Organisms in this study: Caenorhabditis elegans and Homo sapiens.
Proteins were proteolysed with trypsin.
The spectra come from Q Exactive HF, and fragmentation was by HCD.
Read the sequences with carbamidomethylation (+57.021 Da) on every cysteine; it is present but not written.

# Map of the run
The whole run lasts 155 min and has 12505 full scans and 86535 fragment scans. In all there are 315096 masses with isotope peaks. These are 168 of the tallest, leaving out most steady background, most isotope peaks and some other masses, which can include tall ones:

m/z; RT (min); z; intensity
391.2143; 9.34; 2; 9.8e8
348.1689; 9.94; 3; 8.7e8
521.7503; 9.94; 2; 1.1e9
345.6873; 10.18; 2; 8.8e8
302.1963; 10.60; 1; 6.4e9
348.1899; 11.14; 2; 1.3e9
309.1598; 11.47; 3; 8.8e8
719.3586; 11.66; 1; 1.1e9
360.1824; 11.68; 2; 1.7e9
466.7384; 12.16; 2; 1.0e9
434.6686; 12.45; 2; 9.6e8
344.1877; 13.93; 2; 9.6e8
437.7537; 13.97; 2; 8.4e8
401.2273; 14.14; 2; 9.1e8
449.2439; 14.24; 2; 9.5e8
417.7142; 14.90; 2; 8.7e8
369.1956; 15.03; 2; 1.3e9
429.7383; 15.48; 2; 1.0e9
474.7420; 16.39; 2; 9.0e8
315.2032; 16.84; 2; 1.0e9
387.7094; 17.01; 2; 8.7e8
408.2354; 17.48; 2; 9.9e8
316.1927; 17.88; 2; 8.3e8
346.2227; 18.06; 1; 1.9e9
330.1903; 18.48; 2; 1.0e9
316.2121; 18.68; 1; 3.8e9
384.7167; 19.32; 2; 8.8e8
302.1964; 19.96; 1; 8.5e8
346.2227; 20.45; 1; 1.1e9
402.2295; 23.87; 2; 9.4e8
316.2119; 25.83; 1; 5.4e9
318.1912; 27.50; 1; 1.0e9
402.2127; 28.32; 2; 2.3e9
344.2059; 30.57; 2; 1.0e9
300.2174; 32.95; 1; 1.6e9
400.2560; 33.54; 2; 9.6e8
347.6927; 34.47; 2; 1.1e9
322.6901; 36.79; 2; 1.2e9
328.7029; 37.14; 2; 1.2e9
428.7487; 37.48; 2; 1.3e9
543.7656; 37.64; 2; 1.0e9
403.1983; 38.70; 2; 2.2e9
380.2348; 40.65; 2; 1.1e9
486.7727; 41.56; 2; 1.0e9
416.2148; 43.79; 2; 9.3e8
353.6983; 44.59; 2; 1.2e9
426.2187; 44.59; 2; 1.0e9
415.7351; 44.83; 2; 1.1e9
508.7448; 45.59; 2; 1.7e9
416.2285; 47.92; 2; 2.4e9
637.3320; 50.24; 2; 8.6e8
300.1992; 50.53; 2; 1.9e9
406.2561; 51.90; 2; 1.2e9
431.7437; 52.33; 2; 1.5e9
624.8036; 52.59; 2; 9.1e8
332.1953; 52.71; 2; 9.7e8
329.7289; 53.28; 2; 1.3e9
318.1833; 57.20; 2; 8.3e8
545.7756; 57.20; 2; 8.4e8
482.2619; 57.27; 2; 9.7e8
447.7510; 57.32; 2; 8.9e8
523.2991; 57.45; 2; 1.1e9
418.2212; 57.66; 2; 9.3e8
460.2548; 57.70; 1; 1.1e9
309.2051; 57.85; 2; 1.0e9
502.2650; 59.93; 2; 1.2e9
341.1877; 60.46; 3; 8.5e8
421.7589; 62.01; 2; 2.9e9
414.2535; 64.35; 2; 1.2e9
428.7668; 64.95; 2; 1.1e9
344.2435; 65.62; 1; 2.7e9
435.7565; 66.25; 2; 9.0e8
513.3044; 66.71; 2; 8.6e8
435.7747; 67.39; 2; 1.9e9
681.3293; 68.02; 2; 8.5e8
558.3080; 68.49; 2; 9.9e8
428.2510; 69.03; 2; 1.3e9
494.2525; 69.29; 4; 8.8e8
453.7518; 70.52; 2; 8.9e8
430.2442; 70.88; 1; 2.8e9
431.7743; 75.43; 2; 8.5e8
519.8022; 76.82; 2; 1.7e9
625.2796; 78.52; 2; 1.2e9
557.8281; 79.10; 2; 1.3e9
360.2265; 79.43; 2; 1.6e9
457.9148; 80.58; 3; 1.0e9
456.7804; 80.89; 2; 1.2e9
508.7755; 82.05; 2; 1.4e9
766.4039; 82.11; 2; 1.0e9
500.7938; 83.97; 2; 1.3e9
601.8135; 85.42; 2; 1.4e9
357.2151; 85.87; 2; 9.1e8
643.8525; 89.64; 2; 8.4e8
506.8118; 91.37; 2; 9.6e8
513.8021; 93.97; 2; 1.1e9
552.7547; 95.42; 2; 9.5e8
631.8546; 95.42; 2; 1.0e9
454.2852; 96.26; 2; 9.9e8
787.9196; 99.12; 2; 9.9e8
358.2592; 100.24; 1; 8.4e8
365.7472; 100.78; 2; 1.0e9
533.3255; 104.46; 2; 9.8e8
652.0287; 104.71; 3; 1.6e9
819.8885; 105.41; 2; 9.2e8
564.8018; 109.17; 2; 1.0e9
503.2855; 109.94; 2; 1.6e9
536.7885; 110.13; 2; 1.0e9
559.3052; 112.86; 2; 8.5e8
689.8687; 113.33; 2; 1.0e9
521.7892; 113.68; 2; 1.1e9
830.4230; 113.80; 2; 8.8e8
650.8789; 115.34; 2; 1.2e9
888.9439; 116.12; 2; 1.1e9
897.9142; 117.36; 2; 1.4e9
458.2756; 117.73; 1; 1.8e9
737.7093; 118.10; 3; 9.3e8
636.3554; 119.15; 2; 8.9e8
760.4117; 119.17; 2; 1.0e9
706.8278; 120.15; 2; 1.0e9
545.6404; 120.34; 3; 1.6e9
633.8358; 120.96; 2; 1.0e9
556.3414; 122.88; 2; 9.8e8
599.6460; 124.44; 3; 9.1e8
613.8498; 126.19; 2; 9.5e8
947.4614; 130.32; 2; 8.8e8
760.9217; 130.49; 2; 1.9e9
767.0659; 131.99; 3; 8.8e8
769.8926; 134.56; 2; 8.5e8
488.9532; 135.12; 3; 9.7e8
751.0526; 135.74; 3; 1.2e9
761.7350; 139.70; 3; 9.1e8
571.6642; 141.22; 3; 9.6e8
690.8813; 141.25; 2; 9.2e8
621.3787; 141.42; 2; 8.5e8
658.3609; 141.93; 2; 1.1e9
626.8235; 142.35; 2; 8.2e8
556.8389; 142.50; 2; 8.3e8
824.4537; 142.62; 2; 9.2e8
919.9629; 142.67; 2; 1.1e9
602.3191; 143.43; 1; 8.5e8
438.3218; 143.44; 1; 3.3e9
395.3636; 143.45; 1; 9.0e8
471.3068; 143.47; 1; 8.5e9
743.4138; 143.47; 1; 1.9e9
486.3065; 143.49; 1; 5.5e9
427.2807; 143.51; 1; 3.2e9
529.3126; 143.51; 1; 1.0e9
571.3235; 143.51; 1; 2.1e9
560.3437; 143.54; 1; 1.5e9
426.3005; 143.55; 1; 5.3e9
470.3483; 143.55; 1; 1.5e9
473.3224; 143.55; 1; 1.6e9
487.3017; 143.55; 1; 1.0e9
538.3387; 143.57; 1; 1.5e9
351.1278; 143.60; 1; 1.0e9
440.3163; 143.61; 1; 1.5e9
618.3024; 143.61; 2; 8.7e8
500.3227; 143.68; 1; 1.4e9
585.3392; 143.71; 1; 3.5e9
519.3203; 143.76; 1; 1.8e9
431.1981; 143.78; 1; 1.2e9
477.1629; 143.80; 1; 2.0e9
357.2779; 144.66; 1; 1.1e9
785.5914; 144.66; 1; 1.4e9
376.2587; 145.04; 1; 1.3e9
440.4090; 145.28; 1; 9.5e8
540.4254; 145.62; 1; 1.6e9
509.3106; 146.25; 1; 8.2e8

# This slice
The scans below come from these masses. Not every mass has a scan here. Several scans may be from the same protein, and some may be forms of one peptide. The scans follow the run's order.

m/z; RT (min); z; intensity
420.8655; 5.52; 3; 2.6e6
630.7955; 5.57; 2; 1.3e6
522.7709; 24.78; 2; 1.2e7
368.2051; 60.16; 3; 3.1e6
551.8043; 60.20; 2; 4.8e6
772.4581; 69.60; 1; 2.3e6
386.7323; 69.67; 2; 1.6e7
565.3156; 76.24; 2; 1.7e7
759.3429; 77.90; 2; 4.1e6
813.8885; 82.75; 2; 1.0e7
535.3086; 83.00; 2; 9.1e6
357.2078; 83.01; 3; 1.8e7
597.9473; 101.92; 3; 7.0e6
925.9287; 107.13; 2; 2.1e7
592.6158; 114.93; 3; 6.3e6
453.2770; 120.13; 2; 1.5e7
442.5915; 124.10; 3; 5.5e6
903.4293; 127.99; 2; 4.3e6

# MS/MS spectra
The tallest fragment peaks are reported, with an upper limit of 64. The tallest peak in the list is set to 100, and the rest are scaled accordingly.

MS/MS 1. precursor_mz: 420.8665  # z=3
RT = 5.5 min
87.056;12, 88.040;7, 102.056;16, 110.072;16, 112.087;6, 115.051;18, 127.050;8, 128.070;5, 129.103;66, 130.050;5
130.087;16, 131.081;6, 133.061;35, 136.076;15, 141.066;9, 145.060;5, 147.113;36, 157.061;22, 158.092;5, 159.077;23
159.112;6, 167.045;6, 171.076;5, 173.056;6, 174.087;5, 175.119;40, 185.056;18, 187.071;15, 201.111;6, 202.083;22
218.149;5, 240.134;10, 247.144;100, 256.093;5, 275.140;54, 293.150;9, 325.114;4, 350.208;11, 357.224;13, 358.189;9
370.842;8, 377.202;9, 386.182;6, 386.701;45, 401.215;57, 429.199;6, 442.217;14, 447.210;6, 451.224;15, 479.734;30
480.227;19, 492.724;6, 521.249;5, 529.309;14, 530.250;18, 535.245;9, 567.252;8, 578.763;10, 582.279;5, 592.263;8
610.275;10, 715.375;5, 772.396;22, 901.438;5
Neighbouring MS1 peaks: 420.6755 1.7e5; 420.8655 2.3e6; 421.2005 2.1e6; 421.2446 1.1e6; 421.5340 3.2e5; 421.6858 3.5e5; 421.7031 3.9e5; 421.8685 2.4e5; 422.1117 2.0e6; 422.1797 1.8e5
Putative peptide: SNTGEGGEKPER - 0.99
Fragment matches:
  87.056 immonium N
  102.056 immonium E
  112.087 immonium R-NH3
  158.092 y1-NH3
  174.087 a2
  175.119 y1
  185.056 b2-NH3
  201.111 y3++
  202.083 b2
  358.189 y6++
  386.701 y7++
  401.215 y3
  442.217 y8-H2O++
  451.224 y8++
  479.734 y9++
  521.249 y10-H2O++
  529.309 y4
  578.763 y11-NH3++
  715.375 y6
  772.396 y7
  901.438 y8

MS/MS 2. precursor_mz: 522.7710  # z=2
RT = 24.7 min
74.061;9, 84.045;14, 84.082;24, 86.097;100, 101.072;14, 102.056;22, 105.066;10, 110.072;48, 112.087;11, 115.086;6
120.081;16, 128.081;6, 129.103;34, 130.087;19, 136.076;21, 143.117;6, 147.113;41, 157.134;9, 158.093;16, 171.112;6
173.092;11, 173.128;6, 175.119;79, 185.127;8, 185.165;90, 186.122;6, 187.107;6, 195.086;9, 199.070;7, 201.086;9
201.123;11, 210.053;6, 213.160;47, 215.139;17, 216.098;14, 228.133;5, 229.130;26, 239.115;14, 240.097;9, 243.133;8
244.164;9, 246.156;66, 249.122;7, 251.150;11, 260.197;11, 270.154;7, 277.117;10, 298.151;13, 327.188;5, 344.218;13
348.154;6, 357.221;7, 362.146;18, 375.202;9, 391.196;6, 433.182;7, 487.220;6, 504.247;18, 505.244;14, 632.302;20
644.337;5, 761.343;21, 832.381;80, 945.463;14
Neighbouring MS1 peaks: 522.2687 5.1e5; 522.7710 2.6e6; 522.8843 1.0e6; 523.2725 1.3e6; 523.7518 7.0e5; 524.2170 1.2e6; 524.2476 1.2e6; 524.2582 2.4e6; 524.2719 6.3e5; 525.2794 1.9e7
Putative peptide: VLAEQEEAR - 0.99
Fragment matches:
  84.045 immonium E-H2O
  86.097 immonium L/I
  101.072 immonium Q
  102.056 immonium E
  112.087 immonium R-NH3
  157.134 int LA-CO
  158.093 y1-NH3
  173.092 int AE-CO
  175.119 y1
  185.127 int LA
  185.165 a2
  201.086 int AE
  213.160 b2
  229.130 y2-NH3
  246.156 y2
  375.202 y3
  487.220 y4-NH3
  504.247 y4
  632.302 y5
  761.343 y6
  832.381 y7
  945.463 y8

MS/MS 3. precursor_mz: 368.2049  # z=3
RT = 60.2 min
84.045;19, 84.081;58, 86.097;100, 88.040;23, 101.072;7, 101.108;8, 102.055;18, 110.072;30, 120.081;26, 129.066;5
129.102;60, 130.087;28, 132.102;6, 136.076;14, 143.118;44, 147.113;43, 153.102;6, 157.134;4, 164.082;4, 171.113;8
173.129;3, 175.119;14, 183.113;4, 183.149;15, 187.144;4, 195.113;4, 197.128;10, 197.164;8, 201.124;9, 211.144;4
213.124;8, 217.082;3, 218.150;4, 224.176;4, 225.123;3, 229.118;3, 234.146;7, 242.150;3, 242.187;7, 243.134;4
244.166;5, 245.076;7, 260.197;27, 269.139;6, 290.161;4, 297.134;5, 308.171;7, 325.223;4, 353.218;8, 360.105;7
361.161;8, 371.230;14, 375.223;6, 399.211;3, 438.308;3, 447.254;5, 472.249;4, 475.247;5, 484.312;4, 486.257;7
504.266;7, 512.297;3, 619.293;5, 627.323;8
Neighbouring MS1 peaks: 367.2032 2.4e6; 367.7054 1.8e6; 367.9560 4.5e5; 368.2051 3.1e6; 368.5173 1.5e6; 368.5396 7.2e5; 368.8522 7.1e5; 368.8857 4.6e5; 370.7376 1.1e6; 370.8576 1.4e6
Putative peptide: KIELDEDLK - 0.99
Fragment matches:
  84.045 immonium E-H2O
  84.081 immonium K-NH3
  86.097 immonium L/I
  88.040 immonium D
  101.108 a1
  102.055 immonium E
  129.102 y1-H2O
  130.087 y1-NH3
  147.113 y1
  224.176 b2-H2O
  234.146 b4-NH3++
  242.187 b2
  260.197 y2
  353.218 b3-H2O
  360.105 int DED
  371.230 b3
  375.223 y3
  484.312 b4
  486.257 y4-H2O
  504.266 y4
  619.293 y5

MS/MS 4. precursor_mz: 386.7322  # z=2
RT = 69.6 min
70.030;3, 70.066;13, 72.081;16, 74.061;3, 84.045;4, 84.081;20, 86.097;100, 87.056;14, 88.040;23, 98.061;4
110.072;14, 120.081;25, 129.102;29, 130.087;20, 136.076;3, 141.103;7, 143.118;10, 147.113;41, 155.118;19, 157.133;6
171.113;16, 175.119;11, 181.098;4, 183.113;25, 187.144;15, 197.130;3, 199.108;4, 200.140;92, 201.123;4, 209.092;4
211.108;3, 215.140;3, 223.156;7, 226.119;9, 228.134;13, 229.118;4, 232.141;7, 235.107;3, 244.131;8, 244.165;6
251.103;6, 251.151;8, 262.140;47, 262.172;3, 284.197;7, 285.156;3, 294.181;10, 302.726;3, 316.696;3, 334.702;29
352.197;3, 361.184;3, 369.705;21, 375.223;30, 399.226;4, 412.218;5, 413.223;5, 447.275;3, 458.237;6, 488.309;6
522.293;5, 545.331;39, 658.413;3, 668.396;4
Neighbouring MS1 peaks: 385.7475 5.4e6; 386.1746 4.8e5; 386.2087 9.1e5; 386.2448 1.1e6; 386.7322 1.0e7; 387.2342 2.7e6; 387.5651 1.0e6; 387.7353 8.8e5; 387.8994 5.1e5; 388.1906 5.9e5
Putative peptide: NLGLLDK - 0.95
Fragment matches:
  84.081 immonium K-NH3
  86.097 immonium L/I
  87.056 a1
  88.040 immonium D
  129.102 y1-H2O
  130.087 y1-NH3
  143.118 int LG-CO
  147.113 y1
  171.113 int LG
  200.140 a2
  201.123 int LD-CO
  211.108 b2-NH3
  228.134 b2
  229.118 int LD
  244.131 y2-H2O
  262.140 y2
  284.197 int LGL
  285.156 b3
  375.223 y3
  399.226 int GLLD
  488.309 y4
  545.331 y5
  658.413 y6

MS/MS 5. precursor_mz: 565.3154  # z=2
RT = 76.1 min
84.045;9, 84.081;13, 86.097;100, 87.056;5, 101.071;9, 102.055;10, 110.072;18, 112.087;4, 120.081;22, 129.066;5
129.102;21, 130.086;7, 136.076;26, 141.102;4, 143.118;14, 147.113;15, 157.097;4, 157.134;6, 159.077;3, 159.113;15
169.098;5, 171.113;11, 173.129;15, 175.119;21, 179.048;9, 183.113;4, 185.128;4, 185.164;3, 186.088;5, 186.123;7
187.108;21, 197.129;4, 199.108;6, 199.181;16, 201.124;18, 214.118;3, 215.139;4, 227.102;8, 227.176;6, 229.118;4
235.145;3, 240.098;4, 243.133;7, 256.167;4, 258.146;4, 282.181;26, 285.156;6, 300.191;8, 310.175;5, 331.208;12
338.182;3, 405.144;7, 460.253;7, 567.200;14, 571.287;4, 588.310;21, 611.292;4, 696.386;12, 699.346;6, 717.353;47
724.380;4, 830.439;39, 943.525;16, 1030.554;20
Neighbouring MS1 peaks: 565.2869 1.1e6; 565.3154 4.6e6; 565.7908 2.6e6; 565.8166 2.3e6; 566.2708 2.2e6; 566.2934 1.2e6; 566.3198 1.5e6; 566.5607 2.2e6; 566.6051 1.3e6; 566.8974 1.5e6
Putative peptide: VSLLEQEGVR - 0.99
Fragment matches:
  84.045 immonium E-H2O
  86.097 immonium L/I
  101.071 immonium Q
  102.055 immonium E
  112.087 immonium R-NH3
  129.102 int GV-CO
  157.097 int GV
  159.113 a2
  169.098 b2-H2O
  173.129 int SL-CO
  175.119 y1
  183.113 int SL-H2O
  187.108 b2
  199.181 int LL-CO
  201.124 int SL
  215.139 int LE-CO
  227.176 int LL
  243.133 int LE
  282.181 b3-H2O
  300.191 b3
  331.208 y3
  460.253 y4
  571.287 y5-NH3
  588.310 y5
  699.346 y6-H2O
  717.353 y6
  830.439 y7
  943.525 y8
  1030.554 y9

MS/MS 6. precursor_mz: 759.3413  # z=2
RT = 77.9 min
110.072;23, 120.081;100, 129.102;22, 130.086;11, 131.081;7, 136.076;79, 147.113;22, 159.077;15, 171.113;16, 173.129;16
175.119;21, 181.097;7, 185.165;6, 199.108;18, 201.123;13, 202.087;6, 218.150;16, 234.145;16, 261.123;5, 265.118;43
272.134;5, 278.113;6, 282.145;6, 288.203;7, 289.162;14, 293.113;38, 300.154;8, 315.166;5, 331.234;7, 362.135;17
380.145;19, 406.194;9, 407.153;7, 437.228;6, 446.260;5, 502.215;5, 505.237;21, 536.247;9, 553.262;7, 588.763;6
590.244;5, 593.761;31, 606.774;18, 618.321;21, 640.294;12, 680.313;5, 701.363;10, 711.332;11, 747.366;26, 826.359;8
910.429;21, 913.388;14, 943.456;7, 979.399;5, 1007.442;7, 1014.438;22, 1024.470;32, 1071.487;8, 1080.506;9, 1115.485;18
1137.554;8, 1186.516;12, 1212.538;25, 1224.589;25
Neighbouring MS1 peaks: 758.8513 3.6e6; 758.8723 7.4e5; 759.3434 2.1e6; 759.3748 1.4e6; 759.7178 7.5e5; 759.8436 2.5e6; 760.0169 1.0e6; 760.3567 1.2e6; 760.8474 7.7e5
Putative peptide: SAFPTTSDASFGDSK - 0.99
Fragment matches:
  120.081 immonium F
  129.102 y1-H2O
  130.086 y1-NH3
  131.081 a2
  147.113 y1
  159.077 b2
  234.145 y2
  282.145 int PTT-H2O
  300.154 int PTT
  406.194 y4
  502.215 int PTTSD
  553.262 y5
  606.774 y12++
  640.294 y6
  680.313 y13++
  711.332 y7
  826.359 y8
  913.388 y9
  1014.438 y10
  1115.485 y11
  1212.538 y12
Probably mixed in: YESLNYEISENR/2 at m/z 758.85, with y1 175.119, y2 289.162, b2 293.113, b3 380.145, y4 505.237, y5 618.321, y6 747.366, y7 910.429, y8 1024.470, y9 1137.554, y10 1224.589

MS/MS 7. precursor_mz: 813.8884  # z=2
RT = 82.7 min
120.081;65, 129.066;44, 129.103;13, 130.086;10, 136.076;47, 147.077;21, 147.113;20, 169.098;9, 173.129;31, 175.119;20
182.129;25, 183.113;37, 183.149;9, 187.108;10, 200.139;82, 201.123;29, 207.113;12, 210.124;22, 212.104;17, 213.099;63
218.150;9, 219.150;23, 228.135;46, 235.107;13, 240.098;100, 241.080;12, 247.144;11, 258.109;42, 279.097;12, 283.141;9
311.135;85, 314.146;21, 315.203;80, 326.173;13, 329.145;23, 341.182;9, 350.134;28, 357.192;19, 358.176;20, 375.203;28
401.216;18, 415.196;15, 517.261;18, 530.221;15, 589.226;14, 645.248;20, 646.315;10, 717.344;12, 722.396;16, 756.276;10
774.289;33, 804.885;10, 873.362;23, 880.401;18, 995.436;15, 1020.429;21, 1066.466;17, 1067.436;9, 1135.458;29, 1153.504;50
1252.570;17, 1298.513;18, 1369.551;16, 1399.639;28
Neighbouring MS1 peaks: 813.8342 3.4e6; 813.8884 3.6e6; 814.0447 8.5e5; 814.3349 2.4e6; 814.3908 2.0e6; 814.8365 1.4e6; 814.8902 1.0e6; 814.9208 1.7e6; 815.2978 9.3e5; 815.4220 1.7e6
Putative peptide: QVFVSADYAESDPAK - 0.99
Fragment matches:
  120.081 immonium F
  129.103 y1-H2O
  130.086 y1-NH3
  136.076 immonium Y
  147.113 y1
  169.098 int PA
  187.108 int VS
  200.139 a2
  201.123 y2-NH3
  207.113 int YA-CO
  210.124 b2-H2O
  218.150 y2
  219.150 int VF-CO
  228.135 b2
  235.107 int YA
  247.144 int VF
  279.097 int DY
  315.203 y3
  350.134 int ADY
  357.192 b3-H2O
  358.176 b3-NH3
  375.203 b3
  517.261 y5
  717.344 y7
  804.885 precursor-H2O++
  880.401 y8
  995.436 y9
  1066.466 y10
  1153.504 y11
  1252.570 y12
  1399.639 y13
Probably mixed in: EQAYDFVEDDTTHG/2 at m/z 813.83, with y2 213.099, b2 258.109, y3 314.146, b3 329.145, y4 415.196, y5 530.221, y6 645.248, y7 774.289, y8 873.362, y9 1020.429, y10 1135.458, y11 1298.513, y12 1369.551

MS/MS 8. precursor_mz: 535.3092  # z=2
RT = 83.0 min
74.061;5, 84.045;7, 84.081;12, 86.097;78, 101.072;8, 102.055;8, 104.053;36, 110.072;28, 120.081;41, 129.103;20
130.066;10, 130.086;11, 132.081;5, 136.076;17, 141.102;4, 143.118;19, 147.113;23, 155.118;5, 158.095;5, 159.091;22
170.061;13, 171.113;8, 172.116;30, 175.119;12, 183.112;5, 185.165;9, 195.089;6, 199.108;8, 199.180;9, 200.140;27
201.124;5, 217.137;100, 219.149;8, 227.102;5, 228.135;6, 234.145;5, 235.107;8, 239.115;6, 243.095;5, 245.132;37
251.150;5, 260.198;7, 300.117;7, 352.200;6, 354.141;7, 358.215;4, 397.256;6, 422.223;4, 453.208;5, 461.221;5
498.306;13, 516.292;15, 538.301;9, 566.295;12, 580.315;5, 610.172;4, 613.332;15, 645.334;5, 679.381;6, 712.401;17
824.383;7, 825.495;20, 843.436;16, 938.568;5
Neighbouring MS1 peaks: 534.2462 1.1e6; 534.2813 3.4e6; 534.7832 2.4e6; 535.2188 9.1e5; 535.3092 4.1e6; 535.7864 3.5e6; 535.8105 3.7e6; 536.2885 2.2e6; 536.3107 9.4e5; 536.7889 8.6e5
Putative peptide: MLLVDTHLK - 0.99
Fragment matches:
  74.061 immonium T
  84.081 immonium K-NH3
  86.097 immonium L/I
  104.053 immonium M
  110.072 immonium H
  129.103 y1-H2O
  130.086 y1-NH3
  147.113 y1
  217.137 a2
  239.115 int TH
  245.132 b2
  251.150 int HL
  260.198 y2
  352.200 int THL
  354.141 int DTH
  358.215 b3
  397.256 y3
  453.208 int VDTH
  498.306 y4
  613.332 y5
  712.401 y6
  938.568 y8

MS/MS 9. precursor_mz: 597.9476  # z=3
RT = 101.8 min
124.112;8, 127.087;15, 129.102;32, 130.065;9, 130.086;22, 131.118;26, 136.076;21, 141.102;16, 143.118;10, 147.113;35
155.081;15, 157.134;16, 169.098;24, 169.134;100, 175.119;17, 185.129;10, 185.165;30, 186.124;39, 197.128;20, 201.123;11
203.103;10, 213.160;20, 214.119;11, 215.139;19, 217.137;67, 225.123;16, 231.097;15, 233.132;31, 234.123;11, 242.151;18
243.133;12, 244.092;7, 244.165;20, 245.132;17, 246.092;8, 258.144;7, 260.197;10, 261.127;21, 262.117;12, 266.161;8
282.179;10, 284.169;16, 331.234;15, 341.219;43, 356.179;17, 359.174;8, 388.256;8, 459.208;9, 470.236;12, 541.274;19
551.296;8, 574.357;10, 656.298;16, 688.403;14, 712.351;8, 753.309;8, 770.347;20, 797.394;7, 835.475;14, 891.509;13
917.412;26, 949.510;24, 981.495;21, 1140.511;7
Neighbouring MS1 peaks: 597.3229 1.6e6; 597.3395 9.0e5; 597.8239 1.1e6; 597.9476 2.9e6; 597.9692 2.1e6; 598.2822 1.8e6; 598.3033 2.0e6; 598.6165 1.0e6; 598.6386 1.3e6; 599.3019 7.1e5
Putative peptide: M(+15.99)LTELDGVFNDAGEHK - 0.99
Fragment matches:
  129.102 y1-H2O
  130.086 y1-NH3
  147.113 y1
  197.128 b2-CH4SO
  233.132 a2
  244.092 int DAG
  261.127 b2
  266.161 y2-H2O
  284.169 y2
  459.208 y8++
  470.236 y4
  541.274 y5
  656.298 y6
  712.351 b7-CH4SO
  753.309 y7-NH3
  770.347 y7
  917.412 y8

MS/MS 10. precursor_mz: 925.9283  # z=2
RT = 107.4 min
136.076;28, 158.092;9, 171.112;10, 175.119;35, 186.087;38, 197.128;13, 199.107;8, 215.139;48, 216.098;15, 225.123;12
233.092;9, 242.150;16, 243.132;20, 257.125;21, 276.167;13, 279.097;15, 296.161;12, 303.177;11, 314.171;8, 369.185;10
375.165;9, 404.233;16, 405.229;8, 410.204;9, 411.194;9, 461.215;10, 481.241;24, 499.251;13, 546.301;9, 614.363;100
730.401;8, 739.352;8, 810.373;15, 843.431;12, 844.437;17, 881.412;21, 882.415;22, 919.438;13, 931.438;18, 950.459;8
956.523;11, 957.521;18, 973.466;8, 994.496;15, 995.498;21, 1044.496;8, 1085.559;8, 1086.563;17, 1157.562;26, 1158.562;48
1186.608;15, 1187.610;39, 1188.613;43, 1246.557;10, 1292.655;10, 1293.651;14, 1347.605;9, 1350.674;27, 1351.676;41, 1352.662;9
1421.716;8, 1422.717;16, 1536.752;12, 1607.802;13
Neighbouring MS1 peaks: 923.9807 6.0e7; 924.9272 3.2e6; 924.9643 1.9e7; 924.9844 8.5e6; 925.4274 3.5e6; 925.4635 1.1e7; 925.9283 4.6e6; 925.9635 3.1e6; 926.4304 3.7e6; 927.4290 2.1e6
Putative peptide: SAFPTTSDASFDYTNVK - 0.90
Fragment matches:
  136.076 immonium Y
  739.352 y6
  882.415 y16++
  973.466 y8
  1044.496 y9
  1246.557 y11
  1347.605 y12

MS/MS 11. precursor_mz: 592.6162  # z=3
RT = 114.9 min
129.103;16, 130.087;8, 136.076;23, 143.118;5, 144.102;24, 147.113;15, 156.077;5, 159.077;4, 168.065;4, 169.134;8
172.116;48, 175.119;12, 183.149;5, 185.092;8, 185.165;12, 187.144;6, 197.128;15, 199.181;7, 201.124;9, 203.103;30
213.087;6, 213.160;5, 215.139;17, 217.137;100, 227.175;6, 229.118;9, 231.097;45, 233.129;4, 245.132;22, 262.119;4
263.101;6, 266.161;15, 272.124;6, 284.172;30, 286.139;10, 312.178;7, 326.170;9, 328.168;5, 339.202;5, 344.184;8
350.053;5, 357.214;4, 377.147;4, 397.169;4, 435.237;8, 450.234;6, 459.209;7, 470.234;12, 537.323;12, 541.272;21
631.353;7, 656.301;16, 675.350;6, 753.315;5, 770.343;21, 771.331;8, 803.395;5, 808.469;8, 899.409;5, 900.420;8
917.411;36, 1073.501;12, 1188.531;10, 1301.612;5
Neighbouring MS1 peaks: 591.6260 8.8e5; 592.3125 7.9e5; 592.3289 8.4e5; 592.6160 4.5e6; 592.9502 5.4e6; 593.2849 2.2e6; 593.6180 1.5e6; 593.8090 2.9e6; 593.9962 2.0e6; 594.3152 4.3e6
Compared with scan 9, this peptide measures about 15.99 Da lighter. Recurring here: that scan's y1, y2, y4, y5, y6, y7, y8 and y8++. Moved by the same mass: that scan's b2 to 245.132.
Putative peptide: MLTELDGVFNDAGEHK - 0.99
Fragment matches:
  129.103 y1-H2O
  130.087 y1-NH3
  147.113 y1
  187.144 int LT-CO
  197.128 int LT-H2O
  201.124 int LD-CO
  203.103 int TE-CO
  213.087 int TE-H2O
  215.139 int LT
  217.137 a2
  229.118 int LD
  231.097 int TE
  245.132 b2
  262.119 int FN
  266.161 y2-H2O
  272.124 int DGV
  284.172 y2
  286.139 int LDG
  326.170 int LTE-H2O
  328.168 b3-H2O
  344.184 int LTE
  377.147 int FND
  459.209 y8++
  470.234 y4
  541.272 y5
  656.301 y6
  753.315 y7-NH3
  770.343 y7
  899.409 y8-H2O
  917.411 y8
  1073.501 y10
  1188.531 y11
  1301.612 y12

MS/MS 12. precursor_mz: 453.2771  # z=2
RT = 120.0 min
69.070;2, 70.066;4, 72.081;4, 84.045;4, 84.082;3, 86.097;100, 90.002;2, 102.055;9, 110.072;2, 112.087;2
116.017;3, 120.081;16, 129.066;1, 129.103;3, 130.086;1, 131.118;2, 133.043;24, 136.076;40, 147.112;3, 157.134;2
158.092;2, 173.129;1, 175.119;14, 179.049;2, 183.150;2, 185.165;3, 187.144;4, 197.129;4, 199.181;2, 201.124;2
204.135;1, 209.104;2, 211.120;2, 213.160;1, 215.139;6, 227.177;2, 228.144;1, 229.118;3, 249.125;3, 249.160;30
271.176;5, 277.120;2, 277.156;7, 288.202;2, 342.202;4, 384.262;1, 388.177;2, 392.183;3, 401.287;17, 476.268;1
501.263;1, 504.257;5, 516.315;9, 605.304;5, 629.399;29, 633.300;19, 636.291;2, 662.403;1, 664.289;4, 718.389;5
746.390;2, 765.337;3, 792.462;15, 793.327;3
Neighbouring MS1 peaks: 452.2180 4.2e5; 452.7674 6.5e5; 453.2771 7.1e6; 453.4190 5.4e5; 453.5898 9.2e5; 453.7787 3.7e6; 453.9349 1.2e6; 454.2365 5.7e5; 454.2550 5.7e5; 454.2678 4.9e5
Putative peptide: IYLDLIR - 0.95
Fragment matches:
  86.097 immonium L/I
  112.087 immonium R-NH3
  136.076 immonium Y
  158.092 y1-NH3
  175.119 y1
  199.181 int LI-CO
  201.124 int LD-CO
  227.177 int LI
  229.118 int LD
  249.160 a2
  271.176 y2-NH3
  277.156 b2
  288.202 y2
  342.202 int LDL
  384.262 y3-NH3
  392.183 int YLD
  401.287 y3
  516.315 y4
  629.399 y5
  792.462 y6

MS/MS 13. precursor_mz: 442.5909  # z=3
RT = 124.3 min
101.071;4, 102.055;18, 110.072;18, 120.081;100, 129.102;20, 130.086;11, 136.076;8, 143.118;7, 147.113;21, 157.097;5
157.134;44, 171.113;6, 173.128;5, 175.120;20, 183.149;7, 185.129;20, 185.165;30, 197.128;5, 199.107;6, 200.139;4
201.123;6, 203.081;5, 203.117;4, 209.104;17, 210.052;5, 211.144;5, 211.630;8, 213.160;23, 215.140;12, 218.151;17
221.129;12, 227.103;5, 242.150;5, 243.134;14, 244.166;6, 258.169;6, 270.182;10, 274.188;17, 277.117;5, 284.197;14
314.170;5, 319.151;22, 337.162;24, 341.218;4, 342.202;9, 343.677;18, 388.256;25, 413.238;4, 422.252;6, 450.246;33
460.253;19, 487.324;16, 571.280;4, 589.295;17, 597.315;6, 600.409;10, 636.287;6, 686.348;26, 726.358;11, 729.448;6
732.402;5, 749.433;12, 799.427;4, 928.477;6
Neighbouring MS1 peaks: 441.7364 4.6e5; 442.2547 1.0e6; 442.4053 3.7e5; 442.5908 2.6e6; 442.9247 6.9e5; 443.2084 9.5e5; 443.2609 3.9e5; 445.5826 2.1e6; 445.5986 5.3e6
Putative peptide: HAQIFEIVGLAK - 0.99
Fragment matches:
  101.071 immonium Q
  102.055 immonium E
  110.072 immonium H
  120.081 immonium F
  129.102 y1-H2O
  130.086 y1-NH3
  143.118 int GL-CO
  147.113 y1
  157.097 int VG
  157.134 int LA-CO
  171.113 int GL
  185.129 int LA
  185.165 int IV-CO
  200.139 y2-H2O
  201.123 y2-NH3
  209.104 b2
  213.160 int IV
  215.140 int EI-CO
  218.151 y2
  242.150 int QI
  243.134 int EI
  244.166 y5++
  270.182 int IVG
  277.117 int FE
  319.151 b3-H2O
  337.162 b3
  341.218 int VGLA
  342.202 int EIV
  388.256 y4
  422.252 a4
  450.246 b4
  460.253 int AQIF
  487.324 y5
  597.315 b5
  600.409 y6
  726.358 b6
  729.448 y7

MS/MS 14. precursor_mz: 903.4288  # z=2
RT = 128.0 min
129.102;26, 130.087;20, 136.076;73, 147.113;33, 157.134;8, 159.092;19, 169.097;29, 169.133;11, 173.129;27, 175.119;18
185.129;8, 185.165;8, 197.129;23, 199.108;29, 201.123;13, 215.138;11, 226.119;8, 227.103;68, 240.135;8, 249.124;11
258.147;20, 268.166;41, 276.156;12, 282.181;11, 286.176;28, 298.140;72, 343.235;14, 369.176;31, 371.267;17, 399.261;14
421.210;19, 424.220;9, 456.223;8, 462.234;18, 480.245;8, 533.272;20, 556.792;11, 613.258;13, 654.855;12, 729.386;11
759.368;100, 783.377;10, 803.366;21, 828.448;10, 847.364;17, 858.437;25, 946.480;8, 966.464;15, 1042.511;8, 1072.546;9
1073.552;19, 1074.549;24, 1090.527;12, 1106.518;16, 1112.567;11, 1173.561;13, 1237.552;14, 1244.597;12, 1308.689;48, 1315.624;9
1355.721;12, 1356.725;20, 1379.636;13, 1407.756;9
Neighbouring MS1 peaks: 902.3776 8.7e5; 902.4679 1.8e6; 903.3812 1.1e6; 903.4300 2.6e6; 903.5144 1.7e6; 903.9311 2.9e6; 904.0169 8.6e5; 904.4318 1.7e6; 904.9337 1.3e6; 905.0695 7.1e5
Putative peptide: SLPEAAMTM(+15.99)VPEAWEK - 0.70 or SLPEAAM(+15.99)TMVPEAWEK - 0.25
Fragment matches for the leading candidate:
  129.102 y1-H2O
  130.087 y1-NH3
  147.113 y1
  159.092 immonium W
  173.129 a2
  201.123 b2
  258.147 y2-H2O
  276.156 y2
  298.140 int PEA
  369.176 int PEAA
  462.234 y3
  480.245 b5-H2O
  533.272 y4
  613.258 int PEAWE
  759.368 y6
  783.377 b8-H2O
  803.366 y14++
  858.437 y7
  1106.518 y9
  1173.561 y10-CH4SO
  1237.552 y10
  1244.597 y11-CH4SO
  1379.636 y12

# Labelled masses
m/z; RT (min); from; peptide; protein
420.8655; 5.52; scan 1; SNTGEGGEKPER; glutamate synthase (NADH) (K8F7V7)
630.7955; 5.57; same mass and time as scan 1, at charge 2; SNTGEGGEKPER; glutamate synthase (NADH) (K8F7V7)
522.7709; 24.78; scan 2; VLAEQEEAR; glutamate synthase (NADH) (K8F7V7)
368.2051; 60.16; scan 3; KIELDEDLK; glutamate synthase (NADH) (K8F7V7)
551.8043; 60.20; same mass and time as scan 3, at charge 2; KIELDEDLK; glutamate synthase (NADH) (K8F7V7)
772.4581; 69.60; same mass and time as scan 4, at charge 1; NLGLLDK; glutamate synthase (NADH) (K8F7V7)
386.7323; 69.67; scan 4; NLGLLDK; glutamate synthase (NADH) (K8F7V7)
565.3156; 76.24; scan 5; VSLLEQEGVR; glutamate synthase (NADH) (K8F7V7)
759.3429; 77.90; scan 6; SAFPTTSDASFGDSK; a variant or close relative of glutamate synthase (NADH) (K8F7V7)
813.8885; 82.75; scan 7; QVFVSADYAESDPAK; glutamate synthase (NADH) (K8F7V7)
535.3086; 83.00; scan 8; MLLVDTHLK; glutamate synthase (NADH) (K8F7V7)
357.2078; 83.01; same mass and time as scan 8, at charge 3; MLLVDTHLK; glutamate synthase (NADH) (K8F7V7)
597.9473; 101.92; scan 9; M(+15.99)LTELDGVFNDAGEHK; glutamate synthase (NADH) (K8F7V7)
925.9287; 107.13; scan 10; SAFPTTSDASFDYTNVK; glutamate synthase (NADH) (K8F7V7)
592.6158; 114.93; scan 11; MLTELDGVFNDAGEHK; glutamate synthase (NADH) (K8F7V7)
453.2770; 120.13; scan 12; IYLDLIR; glutamate synthase (NADH) (K8F7V7)
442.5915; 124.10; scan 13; HAQIFEIVGLAK; glutamate synthase (NADH) (K8F7V7)
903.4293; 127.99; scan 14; SLPEAAMTM(+15.99)VPEAWEK (site uncertain); glutamate synthase (NADH) (K8F7V7)

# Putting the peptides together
- Scans 1, 2, 3, 4, 5, 6, 7, 8, 9, 10, 11, 12, 13 and 14: 13 peptides of glutamate synthase (NADH) (CELE_W07E11.1, K8F7V7) or of its close relatives.